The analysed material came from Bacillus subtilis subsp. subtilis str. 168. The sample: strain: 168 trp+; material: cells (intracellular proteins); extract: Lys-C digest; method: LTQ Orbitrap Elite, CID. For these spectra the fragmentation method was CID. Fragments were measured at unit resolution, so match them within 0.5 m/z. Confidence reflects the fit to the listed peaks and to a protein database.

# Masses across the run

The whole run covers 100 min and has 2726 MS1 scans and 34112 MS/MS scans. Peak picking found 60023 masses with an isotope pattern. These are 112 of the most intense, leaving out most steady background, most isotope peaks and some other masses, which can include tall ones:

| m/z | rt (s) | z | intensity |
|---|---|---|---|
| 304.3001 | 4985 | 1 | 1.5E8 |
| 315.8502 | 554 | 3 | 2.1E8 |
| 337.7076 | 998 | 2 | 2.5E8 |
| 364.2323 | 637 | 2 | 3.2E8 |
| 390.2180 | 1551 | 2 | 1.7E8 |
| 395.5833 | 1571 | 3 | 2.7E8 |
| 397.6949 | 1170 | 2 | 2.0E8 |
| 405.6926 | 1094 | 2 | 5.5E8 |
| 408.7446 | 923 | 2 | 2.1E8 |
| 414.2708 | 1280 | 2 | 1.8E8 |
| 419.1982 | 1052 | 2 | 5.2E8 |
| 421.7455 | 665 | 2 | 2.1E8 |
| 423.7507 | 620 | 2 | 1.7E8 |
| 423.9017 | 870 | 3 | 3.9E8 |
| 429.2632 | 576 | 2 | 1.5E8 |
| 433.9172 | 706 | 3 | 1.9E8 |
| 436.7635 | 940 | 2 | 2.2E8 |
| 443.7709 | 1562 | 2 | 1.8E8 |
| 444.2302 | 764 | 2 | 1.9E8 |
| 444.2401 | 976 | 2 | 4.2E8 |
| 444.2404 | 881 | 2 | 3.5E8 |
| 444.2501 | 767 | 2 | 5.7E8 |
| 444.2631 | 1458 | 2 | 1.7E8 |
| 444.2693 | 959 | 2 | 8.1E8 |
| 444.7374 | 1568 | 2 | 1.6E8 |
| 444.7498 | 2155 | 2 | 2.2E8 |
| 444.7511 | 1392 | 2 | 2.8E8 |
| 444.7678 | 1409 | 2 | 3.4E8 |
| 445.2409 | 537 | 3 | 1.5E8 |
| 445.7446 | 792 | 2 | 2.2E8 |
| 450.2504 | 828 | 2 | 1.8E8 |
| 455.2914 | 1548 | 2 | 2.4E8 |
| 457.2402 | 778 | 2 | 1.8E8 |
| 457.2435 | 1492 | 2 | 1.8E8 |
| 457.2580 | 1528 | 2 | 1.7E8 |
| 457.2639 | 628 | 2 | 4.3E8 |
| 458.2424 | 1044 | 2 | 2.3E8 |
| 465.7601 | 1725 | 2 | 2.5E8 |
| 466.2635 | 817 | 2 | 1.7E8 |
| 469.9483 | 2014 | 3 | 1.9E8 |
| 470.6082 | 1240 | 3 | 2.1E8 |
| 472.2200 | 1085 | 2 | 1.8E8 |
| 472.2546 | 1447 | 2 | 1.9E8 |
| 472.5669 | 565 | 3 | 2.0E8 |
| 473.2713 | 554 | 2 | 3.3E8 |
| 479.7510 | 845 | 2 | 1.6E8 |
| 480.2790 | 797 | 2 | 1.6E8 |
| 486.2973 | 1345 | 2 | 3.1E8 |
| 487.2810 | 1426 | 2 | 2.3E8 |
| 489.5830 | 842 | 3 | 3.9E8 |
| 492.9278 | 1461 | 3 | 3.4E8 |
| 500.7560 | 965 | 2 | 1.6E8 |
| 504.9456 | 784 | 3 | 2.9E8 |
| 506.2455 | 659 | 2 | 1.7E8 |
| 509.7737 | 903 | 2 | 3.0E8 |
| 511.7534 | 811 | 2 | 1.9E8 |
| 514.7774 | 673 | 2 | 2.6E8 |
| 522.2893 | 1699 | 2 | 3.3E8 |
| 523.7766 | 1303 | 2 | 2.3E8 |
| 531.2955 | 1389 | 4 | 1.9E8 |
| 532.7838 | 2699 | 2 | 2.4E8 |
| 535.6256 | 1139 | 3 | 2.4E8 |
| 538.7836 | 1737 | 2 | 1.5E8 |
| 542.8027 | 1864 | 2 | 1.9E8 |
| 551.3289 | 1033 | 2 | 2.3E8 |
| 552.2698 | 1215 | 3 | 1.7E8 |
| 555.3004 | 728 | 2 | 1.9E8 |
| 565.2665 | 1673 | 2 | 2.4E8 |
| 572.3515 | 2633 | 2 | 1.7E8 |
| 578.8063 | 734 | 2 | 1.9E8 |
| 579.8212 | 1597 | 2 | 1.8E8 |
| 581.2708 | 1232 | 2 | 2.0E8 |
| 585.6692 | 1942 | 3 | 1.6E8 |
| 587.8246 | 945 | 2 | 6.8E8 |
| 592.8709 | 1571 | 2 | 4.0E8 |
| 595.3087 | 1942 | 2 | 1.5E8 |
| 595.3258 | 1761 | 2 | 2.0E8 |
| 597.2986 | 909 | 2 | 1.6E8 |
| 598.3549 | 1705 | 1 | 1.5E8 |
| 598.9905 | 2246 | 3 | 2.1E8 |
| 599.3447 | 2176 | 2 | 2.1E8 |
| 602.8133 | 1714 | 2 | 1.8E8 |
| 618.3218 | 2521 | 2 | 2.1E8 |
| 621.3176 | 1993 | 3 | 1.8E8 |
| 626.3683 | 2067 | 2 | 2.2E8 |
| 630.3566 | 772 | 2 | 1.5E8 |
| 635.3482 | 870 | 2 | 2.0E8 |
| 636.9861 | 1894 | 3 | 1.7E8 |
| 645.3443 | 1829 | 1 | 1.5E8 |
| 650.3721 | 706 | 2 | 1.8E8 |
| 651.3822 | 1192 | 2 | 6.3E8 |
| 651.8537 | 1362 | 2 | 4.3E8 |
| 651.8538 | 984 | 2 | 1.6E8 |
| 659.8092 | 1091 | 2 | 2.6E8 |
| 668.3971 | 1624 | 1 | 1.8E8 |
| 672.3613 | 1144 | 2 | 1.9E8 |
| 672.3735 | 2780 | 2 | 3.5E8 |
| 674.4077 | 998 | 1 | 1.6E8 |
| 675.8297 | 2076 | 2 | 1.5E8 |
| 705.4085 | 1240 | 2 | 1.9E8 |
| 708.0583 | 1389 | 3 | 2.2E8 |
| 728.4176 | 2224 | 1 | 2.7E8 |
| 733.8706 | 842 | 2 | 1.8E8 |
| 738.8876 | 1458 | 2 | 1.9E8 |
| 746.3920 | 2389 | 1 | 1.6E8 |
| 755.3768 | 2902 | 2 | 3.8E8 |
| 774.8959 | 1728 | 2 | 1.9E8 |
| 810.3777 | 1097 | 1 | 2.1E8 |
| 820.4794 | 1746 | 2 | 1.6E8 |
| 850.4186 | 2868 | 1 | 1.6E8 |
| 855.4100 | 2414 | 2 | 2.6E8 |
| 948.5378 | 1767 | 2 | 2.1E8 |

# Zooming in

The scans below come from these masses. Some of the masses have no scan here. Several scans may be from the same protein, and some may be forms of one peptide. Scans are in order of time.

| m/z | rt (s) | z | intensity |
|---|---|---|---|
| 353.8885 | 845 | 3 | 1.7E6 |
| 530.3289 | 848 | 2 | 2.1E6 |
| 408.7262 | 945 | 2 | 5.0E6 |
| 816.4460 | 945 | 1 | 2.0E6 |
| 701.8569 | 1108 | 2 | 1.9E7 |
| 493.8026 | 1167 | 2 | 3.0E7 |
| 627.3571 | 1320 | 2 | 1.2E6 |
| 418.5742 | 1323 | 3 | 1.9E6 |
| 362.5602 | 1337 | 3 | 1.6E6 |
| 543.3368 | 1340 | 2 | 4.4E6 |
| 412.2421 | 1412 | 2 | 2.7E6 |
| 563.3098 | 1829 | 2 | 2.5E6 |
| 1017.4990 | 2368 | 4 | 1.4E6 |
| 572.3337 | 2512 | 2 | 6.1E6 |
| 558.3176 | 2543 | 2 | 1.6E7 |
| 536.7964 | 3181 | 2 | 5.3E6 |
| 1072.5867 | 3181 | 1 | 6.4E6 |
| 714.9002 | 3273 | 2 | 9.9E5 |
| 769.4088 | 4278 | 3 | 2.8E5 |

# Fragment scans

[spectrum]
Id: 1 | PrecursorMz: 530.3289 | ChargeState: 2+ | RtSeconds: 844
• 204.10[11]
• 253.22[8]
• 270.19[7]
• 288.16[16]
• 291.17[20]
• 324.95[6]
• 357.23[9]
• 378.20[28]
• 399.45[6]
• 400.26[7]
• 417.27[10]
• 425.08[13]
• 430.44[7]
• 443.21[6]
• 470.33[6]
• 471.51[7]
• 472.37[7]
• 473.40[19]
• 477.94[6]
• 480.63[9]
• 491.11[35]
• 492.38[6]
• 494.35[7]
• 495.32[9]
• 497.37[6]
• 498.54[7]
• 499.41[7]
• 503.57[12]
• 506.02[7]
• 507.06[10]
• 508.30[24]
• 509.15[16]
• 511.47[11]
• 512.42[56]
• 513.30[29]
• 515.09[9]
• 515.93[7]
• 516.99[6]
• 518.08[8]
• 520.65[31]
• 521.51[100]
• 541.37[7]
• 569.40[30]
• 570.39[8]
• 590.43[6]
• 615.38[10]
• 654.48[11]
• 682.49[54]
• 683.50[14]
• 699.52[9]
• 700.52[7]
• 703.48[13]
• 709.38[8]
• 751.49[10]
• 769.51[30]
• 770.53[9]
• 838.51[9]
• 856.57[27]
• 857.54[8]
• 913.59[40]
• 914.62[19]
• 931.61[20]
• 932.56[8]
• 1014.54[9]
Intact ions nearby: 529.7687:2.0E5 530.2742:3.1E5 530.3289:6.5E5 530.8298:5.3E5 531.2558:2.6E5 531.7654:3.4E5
Ranked matches:
- VTRLVLSSGK	very high
Source protein: 2-oxoglutarate dehydrogenase E1 component (odhA, P23129)
Annotated peaks: y_2 = 204.10, y_3 = 291.17, y_4 = 378.20, y_5 = 491.11, y_6 = 590.43, y_7 = 703.48, y_8^2 = 430.44, b_3 = 357.23, b_4 = 470.33, b_5 = 569.40, b_6 = 682.49, b_7 = 769.51, b_8 = 856.57, b_9 = 913.59, b_7-H2O = 751.49, b_8-H2O = 838.51, a_5 = 541.37, a_6 = 654.48, parent-H2O^2 = 521.51, b_5 isotope = 570.39, b_6 isotope = 683.50, b_7 isotope = 770.53, b_8 isotope = 857.54, b_9 isotope = 914.62

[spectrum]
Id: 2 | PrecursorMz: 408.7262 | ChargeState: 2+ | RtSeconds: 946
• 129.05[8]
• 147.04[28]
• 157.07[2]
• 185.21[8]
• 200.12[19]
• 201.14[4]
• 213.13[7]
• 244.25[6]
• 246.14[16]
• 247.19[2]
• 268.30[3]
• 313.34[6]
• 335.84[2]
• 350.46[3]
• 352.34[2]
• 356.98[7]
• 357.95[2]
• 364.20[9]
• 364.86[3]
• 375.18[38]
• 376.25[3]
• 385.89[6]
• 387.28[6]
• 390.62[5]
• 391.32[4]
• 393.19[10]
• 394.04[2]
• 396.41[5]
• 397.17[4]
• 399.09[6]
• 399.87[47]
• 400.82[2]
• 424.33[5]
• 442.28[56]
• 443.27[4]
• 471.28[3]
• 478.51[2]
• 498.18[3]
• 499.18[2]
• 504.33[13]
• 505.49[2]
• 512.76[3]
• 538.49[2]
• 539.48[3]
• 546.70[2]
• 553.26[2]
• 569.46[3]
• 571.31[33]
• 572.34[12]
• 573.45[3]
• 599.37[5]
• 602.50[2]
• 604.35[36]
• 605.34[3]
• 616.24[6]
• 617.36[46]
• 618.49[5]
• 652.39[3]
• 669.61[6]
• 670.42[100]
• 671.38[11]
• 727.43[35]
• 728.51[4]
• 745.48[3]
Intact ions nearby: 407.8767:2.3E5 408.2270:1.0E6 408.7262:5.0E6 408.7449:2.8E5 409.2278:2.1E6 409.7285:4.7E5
Ranked matches:
- AKLEEVGA	very high
Source protein: Large ribosomal subunit protein bL12 (rplL, P02394)
Annotated peaks: y_2 = 147.04, y_3 = 246.14, y_4 = 375.18, y_5 = 504.33, y_6 = 617.36, y_7 = 745.48, b_2 = 200.12, b_3 = 313.34, b_4 = 442.28, b_5 = 571.31, b_6 = 670.42, b_7 = 727.43, y_2-H2O = 129.05, y_6-H2O = 599.37, b_4-H2O = 424.33, b_5-H2O = 553.26, b_6-H2O = 652.39, b_7^2 or y_7-H2O^2 = 364.20, parent-H2O^2 = 399.87, y_4 isotope = 376.25, b_4 isotope = 443.27, y_5 isotope = 505.49, b_5 isotope = 572.34, y_6 isotope = 618.49, b_6 isotope = 671.38, b_7 isotope = 728.51

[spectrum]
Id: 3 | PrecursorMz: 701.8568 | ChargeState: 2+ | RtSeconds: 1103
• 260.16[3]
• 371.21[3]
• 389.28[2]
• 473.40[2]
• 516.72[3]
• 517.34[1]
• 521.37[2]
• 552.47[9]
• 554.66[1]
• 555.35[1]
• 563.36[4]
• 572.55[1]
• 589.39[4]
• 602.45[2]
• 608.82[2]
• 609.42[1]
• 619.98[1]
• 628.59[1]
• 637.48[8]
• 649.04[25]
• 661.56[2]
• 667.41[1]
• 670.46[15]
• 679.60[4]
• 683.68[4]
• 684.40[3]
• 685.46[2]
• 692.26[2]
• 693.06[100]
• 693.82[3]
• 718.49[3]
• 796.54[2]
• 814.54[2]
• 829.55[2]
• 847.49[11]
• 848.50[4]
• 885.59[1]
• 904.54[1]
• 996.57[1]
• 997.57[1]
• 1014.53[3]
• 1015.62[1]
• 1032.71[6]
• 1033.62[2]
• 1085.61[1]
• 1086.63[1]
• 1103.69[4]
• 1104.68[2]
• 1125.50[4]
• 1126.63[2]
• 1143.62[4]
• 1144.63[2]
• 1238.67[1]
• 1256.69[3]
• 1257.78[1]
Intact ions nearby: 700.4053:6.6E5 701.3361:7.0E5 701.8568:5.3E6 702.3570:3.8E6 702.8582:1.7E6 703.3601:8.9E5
Ranked matches:
- EGIAK[Carbamidomethyl]EEAEELK	low
- EGIAKE[Carbamidomethyl]EAEELK	very low
The site of the modification is ambiguous.
Source protein: Large ribosomal subunit protein bL12 (rplL, P02394), if the peptide is right
Annotated peaks (top candidate): y_2 = 260.16, y_3 = 389.28, y_5 = 589.39, y_6 = 718.49, y_7 = 847.49, y_8 = 1032.71, y_9 = 1103.69, y_9^2 = 552.47, y_10^2 = 608.82, y_11^2 = 637.48, b_4 = 371.21, b_6 = 685.46, b_9 = 1014.53, b_10 = 1143.62, b_7-H2O = 796.54, b_10-H2O = 1125.50, parent-H2O^2 = 693.06, y_7 isotope = 848.50, y_8 isotope = 1033.62, y_9 isotope = 1104.68, b_10 isotope = 1144.63

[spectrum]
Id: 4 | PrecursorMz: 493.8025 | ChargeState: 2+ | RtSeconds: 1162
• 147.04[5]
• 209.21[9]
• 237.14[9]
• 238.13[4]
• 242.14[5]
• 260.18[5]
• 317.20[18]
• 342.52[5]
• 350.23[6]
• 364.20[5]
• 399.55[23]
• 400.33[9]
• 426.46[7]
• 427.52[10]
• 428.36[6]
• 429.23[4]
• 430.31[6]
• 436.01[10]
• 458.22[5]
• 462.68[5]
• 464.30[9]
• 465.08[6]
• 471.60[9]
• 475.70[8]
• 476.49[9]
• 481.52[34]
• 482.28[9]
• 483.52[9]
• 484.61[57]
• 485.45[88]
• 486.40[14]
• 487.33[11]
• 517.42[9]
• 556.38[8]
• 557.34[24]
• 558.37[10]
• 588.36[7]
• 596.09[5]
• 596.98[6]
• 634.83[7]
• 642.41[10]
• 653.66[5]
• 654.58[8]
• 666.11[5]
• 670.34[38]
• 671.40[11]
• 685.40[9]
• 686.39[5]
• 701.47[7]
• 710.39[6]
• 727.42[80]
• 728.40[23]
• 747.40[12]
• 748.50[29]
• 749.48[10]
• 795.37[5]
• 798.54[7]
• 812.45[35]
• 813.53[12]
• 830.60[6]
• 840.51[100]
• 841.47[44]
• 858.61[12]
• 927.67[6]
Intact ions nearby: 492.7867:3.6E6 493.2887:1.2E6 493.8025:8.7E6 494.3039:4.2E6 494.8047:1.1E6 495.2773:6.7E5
Ranked matches:
- REITGLGLK	very high
Source protein: Large ribosomal subunit protein bL12 (rplL, P02394)
Annotated peaks: y_1 = 147.04, y_2 = 260.18, y_3 = 317.20, y_4 = 430.31, y_5 = 487.33, y_6 = 588.36, y_7 = 701.47, y_8 = 830.60, b_5 = 557.34, b_6 = 670.34, b_7 = 727.42, b_8 = 840.51, b_7-NH3 = 710.39, a_6 = 642.41, parent-H2O^2 = 484.61, b_5 isotope = 558.37, b_6 isotope = 671.40, b_7 isotope = 728.40, b_8 isotope = 841.47

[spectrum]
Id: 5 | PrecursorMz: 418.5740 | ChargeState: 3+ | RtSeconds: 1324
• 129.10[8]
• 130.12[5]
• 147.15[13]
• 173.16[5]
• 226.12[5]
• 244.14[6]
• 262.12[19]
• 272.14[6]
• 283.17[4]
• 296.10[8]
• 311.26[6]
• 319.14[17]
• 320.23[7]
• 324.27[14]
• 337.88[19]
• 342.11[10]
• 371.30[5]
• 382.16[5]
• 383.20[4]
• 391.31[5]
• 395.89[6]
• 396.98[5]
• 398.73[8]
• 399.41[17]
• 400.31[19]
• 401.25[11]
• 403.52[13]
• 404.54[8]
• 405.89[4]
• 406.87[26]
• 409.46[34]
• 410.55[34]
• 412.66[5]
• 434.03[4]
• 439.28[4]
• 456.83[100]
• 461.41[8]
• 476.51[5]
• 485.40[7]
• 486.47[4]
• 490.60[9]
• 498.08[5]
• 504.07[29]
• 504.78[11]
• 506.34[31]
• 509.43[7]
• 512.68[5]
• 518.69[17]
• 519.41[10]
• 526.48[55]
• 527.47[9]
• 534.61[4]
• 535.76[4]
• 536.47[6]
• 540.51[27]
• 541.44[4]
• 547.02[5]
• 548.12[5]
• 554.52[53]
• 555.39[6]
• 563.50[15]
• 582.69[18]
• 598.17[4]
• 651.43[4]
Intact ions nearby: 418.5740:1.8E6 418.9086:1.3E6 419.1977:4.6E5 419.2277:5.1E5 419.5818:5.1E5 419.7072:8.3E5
Ranked matches:
- ELVDNTPKPLK	high
Source protein: Large ribosomal subunit protein bL12 (rplL, P02394)
Annotated peaks: y_1 = 147.15, y_4 = 485.40, y_7^2 = 399.41, y_8^2 = 456.83, y_9^2 = 506.34, b_10^2 = 554.52, y_1-H2O = 129.10, b_3-H2O = 324.27, b_3 or y_6^2 = 342.11

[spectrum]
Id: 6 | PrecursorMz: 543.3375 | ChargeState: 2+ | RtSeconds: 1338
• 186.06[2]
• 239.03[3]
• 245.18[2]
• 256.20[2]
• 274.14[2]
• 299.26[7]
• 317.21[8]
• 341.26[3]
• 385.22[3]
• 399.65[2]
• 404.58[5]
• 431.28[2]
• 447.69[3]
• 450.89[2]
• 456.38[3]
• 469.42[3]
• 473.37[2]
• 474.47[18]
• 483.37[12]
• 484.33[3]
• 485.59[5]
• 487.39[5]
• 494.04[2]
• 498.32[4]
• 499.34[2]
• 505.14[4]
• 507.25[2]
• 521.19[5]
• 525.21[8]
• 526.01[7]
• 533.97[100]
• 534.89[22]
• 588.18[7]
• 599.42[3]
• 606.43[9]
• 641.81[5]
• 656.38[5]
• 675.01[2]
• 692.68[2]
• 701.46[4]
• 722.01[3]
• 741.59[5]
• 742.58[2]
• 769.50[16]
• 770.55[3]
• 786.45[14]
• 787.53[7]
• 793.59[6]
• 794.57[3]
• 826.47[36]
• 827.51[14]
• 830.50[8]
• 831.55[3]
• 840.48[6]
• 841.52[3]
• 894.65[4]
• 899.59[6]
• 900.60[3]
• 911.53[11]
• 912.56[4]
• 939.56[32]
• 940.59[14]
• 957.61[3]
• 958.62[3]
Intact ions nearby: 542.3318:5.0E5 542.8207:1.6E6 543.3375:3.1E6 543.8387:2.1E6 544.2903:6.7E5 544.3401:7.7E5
Compared with scan 4, this peptide measures about 99.07 Da heavier. Shared peaks include that scan's y_3, y_5, y_7 and y_8. Moved by the same mass: scan 4's b_5 to 656.38 (b_6 here), b_6 to 769.50 (b_7 here), b_7 to 826.47 (b_8 here), b_8 to 939.56 (b_9 here).
Ranked matches:
- VREITGLGLK	very high
Source protein: Large ribosomal subunit protein bL12 (rplL, P02394)
Annotated peaks: y_3 = 317.21, y_5 = 487.39, y_7 = 701.46, y_8 = 830.50, b_2 = 256.20, b_3 = 385.22, b_4 = 498.32, b_5 = 599.42, b_6 = 656.38, b_7 = 769.50, b_8 = 826.47, b_9 = 939.56, y_3-H2O = 299.26, a_9 = 911.53, parent-H2O^2 = 533.97, b_7 isotope = 770.55, b_8 isotope = 827.51, y_8 isotope = 831.55, b_9 isotope = 940.59

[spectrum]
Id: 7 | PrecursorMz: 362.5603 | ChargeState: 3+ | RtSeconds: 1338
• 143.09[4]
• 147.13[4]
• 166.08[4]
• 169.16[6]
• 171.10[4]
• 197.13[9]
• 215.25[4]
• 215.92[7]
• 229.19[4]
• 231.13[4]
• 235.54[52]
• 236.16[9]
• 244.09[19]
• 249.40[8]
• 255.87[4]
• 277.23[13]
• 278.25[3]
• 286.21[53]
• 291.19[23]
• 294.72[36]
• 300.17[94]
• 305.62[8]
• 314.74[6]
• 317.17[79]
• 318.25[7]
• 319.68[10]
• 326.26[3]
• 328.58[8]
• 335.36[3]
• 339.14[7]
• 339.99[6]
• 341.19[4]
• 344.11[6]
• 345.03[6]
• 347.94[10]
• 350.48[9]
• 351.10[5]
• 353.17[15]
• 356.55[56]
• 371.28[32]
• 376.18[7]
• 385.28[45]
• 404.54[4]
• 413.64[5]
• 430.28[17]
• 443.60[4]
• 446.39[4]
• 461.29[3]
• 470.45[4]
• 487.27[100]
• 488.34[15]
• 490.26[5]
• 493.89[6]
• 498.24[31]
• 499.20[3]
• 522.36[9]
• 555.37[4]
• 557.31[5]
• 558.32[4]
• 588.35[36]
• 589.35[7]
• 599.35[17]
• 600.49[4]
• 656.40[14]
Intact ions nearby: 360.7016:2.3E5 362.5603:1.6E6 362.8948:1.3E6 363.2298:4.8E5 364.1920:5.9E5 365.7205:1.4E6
The same neutral mass as scan 6, in a different charge state and at about the same time. Recurring here: scan 6's b_4, b_5, b_6, y_3 and y_5.
Ranked matches:
- VREITGLGLK	very high
Source protein: Large ribosomal subunit protein bL12 (rplL, P02394)
Annotated peaks: y_1 = 147.13, y_3 = 317.17, y_4 = 430.28, y_5 = 487.27, y_5^2 = 244.09, y_6 = 588.35, y_6^2 = 294.72, y_9^2 = 493.89, b_4 = 498.24, b_5 = 599.35, b_5^2 = 300.17, b_6 = 656.40, b_6^2 = 328.58, b_5-H2O^2 = 291.19, b_6-H2O^2 = 319.68, b_7^2 or b_3 = 385.28, parent-H2O^3 = 356.55, y_5 isotope = 488.34, b_4 isotope = 499.20, y_6 isotope = 589.35, b_5 isotope = 600.49

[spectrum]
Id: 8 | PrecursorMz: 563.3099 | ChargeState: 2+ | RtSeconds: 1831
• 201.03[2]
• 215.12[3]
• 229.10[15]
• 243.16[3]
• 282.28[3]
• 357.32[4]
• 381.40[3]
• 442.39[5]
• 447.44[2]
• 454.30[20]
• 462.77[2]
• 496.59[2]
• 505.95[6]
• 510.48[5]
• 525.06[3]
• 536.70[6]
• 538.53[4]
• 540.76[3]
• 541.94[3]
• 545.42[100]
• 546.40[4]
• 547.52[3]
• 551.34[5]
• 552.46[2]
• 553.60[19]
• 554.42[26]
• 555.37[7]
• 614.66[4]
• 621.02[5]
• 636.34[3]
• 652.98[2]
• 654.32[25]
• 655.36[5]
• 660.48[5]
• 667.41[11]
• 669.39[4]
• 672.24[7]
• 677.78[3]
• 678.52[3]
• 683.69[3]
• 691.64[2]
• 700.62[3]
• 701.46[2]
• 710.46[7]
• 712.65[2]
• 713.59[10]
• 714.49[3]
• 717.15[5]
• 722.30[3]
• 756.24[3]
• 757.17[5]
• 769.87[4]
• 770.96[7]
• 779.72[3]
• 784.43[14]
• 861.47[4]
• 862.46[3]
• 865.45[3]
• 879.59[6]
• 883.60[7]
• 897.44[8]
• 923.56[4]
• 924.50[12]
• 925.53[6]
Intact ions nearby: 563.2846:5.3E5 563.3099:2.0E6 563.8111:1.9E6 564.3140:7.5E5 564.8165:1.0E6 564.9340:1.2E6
Ranked matches:
- ELVDNTPKPL	very high
Source protein: Large ribosomal subunit protein bL12 (rplL, P02394)
Annotated peaks: y_2 = 229.10, y_3 = 357.32, y_4 = 454.30, y_6 = 669.39, y_7 = 784.43, b_2 = 243.16, b_6 = 672.24, b_8 = 897.44, y_8-H2O = 865.45, b_6-H2O = 654.32, a_2 = 215.12, parent-H2O^2 = 554.42

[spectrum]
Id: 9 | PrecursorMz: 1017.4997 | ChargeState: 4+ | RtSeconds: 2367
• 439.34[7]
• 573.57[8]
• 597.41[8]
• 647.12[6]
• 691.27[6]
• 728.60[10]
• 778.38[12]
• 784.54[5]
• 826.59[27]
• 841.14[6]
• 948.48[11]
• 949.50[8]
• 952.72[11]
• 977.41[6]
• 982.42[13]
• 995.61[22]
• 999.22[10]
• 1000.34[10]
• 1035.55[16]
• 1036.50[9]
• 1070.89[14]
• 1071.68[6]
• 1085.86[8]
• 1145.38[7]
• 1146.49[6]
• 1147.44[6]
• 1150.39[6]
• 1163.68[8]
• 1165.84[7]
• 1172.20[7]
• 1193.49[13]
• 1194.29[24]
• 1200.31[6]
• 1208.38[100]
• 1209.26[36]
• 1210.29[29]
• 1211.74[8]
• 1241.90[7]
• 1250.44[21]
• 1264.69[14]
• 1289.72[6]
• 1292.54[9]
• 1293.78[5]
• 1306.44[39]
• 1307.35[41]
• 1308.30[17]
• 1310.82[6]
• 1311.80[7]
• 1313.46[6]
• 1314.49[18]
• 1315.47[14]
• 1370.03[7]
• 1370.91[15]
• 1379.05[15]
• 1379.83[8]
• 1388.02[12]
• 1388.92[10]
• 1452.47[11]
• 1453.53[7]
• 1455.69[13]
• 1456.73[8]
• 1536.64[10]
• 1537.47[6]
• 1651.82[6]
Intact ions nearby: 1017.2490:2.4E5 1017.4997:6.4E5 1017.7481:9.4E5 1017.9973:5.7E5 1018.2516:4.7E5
Ranked matches:
- SLLRNPNTVSEVQELSESRFQPVYEQSGLSHDYEK as its M+1 isotope	low
- SLLRNPNTVSEVQ[Deamidated]ELSESRFQPVYEQSGLSHDYEK	very low
- SLLRNPNTVSEVQELSESRFQ[Deamidated]PVYEQSGLSHDYEK	very low
Source protein: 2-oxoglutarate dehydrogenase E1 component (odhA, P23129)
Annotated peaks (top candidate): y_3 = 439.34, y_5 = 691.27, y_6 = 778.38, y_8 = 948.48, y_9 = 1035.55, y_10 = 1163.68, y_11 = 1292.54, y_12 = 1455.69, y_12^2 = 728.60, y_14 = 1651.82, y_14^2 = 826.59, y_20^2 = 1193.49, y_21^2 = 1250.44, y_22^2 = 1314.49, y_24^3 = 952.72, b_9 = 995.61, b_11 = 1211.74, b_12 = 1310.82, b_14^2 = 784.54, b_15^2 = 841.14, b_19^2 = 1070.89, b_21^2 = 1208.38, b_23^2 = 1306.44, b_24^2 = 1388.02, b_25^2 = 1452.47, b_33^3 = 1264.69, b_34^3 = 1307.35, y_26^2 or y_13-H2O = 1536.64, y_8 isotope = 949.50, y_9 isotope = 1036.50, y_12 isotope = 1456.73

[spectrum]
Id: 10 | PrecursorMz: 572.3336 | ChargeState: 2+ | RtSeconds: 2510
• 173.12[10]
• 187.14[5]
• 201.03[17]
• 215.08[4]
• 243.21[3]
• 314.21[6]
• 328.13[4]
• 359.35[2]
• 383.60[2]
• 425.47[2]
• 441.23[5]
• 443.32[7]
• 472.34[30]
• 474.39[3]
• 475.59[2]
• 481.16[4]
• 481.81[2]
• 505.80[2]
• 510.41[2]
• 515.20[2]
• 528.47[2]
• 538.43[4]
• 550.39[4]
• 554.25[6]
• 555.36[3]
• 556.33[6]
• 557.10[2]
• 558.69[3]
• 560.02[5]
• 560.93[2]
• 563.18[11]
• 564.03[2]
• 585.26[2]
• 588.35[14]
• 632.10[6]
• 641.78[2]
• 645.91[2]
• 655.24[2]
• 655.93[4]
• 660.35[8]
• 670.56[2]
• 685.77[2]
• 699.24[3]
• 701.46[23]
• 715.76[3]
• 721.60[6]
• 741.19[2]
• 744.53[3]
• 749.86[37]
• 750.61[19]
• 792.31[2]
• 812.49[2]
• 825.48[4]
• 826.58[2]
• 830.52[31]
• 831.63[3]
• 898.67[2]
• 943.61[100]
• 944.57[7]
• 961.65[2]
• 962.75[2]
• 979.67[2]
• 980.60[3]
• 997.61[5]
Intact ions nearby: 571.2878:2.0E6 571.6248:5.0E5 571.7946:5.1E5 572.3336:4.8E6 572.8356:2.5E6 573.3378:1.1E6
Ranked matches:
- TVLELNDLVK	very high
Source protein: Large ribosomal subunit protein bL12 (rplL, P02394)
Annotated peaks: y_3 = 359.35, y_4 = 474.39, y_5 = 588.35, y_6 = 701.46, y_7 = 830.52, y_8 = 943.61, y_8^2 = 472.34, b_2 = 201.03, b_3 = 314.21, b_4 = 443.32, b_5 = 556.33, b_8 = 898.67, b_9 = 997.61, y_7-H2O = 812.49, b_5-H2O = 538.43, b_9-NH3 = 980.60, a_2 = 173.12, parent-H2O^2 = 563.18, y_7 isotope = 831.63, y_8 isotope = 944.57

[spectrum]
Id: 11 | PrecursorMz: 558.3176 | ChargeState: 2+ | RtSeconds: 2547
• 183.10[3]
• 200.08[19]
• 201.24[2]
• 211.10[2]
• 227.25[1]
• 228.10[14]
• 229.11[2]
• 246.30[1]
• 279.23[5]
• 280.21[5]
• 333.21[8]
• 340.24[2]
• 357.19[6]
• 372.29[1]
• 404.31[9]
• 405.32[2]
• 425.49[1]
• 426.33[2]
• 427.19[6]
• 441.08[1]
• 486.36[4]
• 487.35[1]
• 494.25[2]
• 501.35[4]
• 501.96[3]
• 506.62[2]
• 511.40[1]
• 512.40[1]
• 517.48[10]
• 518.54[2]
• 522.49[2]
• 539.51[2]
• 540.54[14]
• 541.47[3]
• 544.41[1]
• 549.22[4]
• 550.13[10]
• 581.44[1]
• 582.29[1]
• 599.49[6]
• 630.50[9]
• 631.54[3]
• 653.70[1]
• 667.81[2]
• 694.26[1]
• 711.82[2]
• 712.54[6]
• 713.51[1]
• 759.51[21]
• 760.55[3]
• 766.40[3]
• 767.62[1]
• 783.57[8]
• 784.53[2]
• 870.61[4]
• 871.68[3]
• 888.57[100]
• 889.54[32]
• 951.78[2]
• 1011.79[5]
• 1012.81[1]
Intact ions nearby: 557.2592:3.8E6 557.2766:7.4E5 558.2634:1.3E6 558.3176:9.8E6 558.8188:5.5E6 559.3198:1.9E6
Ranked matches:
- NIEEIIASVK	very high
Source protein: Large ribosomal subunit protein bL12 (rplL, P02394)
Annotated peaks: y_3 = 333.21, y_4 = 404.31, y_5 = 517.48, y_6 = 630.50, y_7 = 759.51, y_8 = 888.57, y_9^2 = 501.35, b_2 = 228.10, b_3 = 357.19, b_4 = 486.36, b_5 = 599.49, b_6 = 712.54, b_7 = 783.57, b_2-NH3 = 211.10, b_7-NH3 = 766.40, b_9-H2O = 951.78, a_2 = 200.08, y_4 isotope = 405.32, b_4 isotope = 487.35, y_5 isotope = 518.54, y_6 isotope = 631.54, b_6 isotope = 713.51, y_7 isotope = 760.55, b_7 isotope = 784.53, y_8 isotope = 889.54

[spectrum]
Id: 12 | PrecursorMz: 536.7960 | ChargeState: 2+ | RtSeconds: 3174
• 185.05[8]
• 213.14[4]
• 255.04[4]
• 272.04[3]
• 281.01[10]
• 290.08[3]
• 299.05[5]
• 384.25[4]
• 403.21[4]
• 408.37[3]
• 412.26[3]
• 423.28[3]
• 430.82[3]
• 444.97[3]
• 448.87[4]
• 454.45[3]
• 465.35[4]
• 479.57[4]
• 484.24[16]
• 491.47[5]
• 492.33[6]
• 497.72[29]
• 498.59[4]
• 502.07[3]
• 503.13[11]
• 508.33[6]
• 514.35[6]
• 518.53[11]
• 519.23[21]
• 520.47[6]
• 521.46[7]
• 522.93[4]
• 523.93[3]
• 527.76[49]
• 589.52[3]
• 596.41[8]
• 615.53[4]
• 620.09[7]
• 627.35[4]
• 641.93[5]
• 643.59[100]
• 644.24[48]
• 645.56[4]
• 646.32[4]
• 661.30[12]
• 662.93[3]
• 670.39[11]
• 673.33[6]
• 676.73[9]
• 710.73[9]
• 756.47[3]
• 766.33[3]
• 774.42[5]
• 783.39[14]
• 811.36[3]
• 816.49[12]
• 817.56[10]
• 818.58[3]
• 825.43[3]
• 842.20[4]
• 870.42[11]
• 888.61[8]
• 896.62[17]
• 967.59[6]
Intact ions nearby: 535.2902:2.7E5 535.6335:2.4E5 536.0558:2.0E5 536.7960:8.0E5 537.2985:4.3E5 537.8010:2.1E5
Ranked matches:
- ALNIEEIIAS	very high
Source protein: Large ribosomal subunit protein bL12 (rplL, P02394)
Annotated peaks: y_3 = 290.08, y_4 = 403.21, y_6 = 661.30, y_7 = 774.42, y_8 = 888.61, b_2 = 185.05, b_4 = 412.26, b_6 = 670.39, b_7 = 783.39, b_8 = 896.62, b_9 = 967.59, y_5-H2O = 514.35, y_7-H2O = 756.47, y_8-H2O = 870.42, b_3-H2O = 281.01, a_4 = 384.25, parent-H2O^2 = 527.76

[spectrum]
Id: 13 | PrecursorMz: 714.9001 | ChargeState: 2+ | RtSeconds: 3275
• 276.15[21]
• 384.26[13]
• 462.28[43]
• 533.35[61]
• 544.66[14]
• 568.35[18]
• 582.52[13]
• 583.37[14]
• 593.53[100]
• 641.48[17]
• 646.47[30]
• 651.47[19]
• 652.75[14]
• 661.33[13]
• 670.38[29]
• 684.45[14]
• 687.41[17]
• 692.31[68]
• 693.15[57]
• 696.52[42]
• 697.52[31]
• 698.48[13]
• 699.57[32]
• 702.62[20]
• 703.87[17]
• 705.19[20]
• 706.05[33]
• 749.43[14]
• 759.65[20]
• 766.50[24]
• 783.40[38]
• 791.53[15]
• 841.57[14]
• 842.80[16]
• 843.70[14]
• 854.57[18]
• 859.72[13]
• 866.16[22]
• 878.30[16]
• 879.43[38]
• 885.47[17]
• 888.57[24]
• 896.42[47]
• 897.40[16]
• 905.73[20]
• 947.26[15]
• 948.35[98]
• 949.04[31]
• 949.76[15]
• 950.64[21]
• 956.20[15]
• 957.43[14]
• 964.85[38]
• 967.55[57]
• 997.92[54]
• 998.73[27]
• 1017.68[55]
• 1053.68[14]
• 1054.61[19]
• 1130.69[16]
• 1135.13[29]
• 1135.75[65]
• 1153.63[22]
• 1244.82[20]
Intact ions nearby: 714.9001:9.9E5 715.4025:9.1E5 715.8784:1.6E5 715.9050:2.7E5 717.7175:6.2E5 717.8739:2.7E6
Compared with scan 12, the neutral mass is about 356.21 Da heavier. Recurring here: that scan's b_6, b_7, b_8 and b_9. Moved by the same mass: that scan's y_3 to 646.47 (y_6 here), y_6 to 1017.68 (y_9 here), y_7 to 1130.69 (y_10 here), y_8 to 1244.82 (y_11 here).
Ranked matches:
- ALNIEEIIASVKE	very high
Source protein: Large ribosomal subunit protein bL12 (rplL, P02394)
Annotated peaks: y_2 = 276.15, y_4 = 462.28, y_5 = 533.35, y_6 = 646.47, y_8 = 888.57, y_9 = 1017.68, y_10 = 1130.69, y_11 = 1244.82, b_6 = 670.38, b_7 = 783.40, b_8 = 896.42, b_9 = 967.55, b_10 = 1054.61, b_11 = 1153.63, b_7-NH3 = 766.50, b_9-NH3 = 950.64, a_4 = 384.26, parent-H2O^2 = 706.05, b_8 isotope = 897.40

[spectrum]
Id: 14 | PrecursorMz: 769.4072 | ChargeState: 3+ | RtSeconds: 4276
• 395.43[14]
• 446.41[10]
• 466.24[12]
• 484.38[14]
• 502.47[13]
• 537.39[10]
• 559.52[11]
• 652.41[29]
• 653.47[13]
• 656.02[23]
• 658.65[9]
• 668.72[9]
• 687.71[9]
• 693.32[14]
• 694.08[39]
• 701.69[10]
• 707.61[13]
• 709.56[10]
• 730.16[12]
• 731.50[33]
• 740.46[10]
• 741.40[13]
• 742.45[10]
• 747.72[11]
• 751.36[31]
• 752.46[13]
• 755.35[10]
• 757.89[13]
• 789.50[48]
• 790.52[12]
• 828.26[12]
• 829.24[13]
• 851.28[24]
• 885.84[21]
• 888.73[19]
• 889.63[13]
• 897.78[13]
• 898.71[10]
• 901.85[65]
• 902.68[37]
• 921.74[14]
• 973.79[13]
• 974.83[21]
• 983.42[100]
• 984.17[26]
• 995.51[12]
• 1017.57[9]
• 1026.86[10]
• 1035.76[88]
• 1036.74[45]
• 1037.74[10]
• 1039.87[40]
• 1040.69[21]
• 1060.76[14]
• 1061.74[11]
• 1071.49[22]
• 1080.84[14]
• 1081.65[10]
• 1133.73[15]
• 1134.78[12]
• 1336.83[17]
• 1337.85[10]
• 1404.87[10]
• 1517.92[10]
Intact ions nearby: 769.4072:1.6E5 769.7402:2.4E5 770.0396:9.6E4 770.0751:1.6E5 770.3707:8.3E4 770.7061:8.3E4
Ranked matches:
- DLLYTLERELSALHDAFTAK	very high
Source protein: UPF0358 protein YlaN (ylaN, O07638)
Annotated peaks: y_4 = 466.24, y_5 = 537.39, y_6 = 652.41, y_7 = 789.50, y_7^2 = 395.43, y_9 = 973.79, y_10 = 1060.76, y_13^2 = 730.16, y_15^2 = 851.28, y_16^2 = 901.85, y_17^2 = 983.42, y_17^3 = 656.02, y_18^2 = 1039.87, y_19^3 = 731.50, b_9 = 1133.73, b_12 = 1404.87, b_13 = 1517.92, b_14^2 = 828.26, b_15^2 = 885.84, b_19^2 = 1080.84, b_11-H2O^2 = 658.65, y_6 isotope = 653.47, y_7 isotope = 790.52, y_10 isotope = 1061.74, b_9 isotope = 1134.78

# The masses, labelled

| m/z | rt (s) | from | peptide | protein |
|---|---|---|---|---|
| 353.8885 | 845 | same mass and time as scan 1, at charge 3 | VTRLVLSSGK | odhA |
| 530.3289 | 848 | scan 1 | VTRLVLSSGK | odhA |
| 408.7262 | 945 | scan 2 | AKLEEVGA | rplL |
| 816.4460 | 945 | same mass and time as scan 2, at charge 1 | AKLEEVGA | rplL |
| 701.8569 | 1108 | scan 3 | EGIAK[Carbamidomethyl]EEAEELK (only a guess) | rplL, if the peptide is right |
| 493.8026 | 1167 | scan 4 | REITGLGLK | rplL |
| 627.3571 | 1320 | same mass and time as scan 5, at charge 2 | ELVDNTPKPLK | rplL |
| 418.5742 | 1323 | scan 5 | ELVDNTPKPLK | rplL |
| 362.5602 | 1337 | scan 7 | VREITGLGLK | rplL |
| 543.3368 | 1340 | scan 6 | VREITGLGLK | rplL |
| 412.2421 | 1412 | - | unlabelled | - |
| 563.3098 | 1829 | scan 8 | ELVDNTPKPL | rplL |
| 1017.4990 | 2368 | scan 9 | SLLRNPNTVSEVQELSESRFQPVYEQSGLSHDYEK as its M+1 isotope (modification uncertain) | odhA |
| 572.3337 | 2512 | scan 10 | TVLELNDLVK | rplL |
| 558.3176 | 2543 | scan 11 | NIEEIIASVK | rplL |
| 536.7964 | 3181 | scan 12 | ALNIEEIIAS | rplL |
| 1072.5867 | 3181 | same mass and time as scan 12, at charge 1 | ALNIEEIIAS | rplL |
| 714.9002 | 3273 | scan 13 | ALNIEEIIASVKE | rplL |
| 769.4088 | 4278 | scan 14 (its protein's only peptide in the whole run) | DLLYTLERELSALHDAFTAK | ylaN (rests on one peptide) |

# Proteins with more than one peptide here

- Scans 1 and 9: 2 peptides of 2-oxoglutarate dehydrogenase E1 component (odhA, P23129). These scans cover residues 787-831 of its 944 residues.
- Scans 2, 4, 5, 6, 7, 8, 10, 11, 12 and 13: 9 peptides of Large ribosomal subunit protein bL12 (rplL, P02394). These scans cover residues 2-14, 16-25, 75-84, 88-98 and 111-118 of its 123 residues. Scan 3 may belong here too.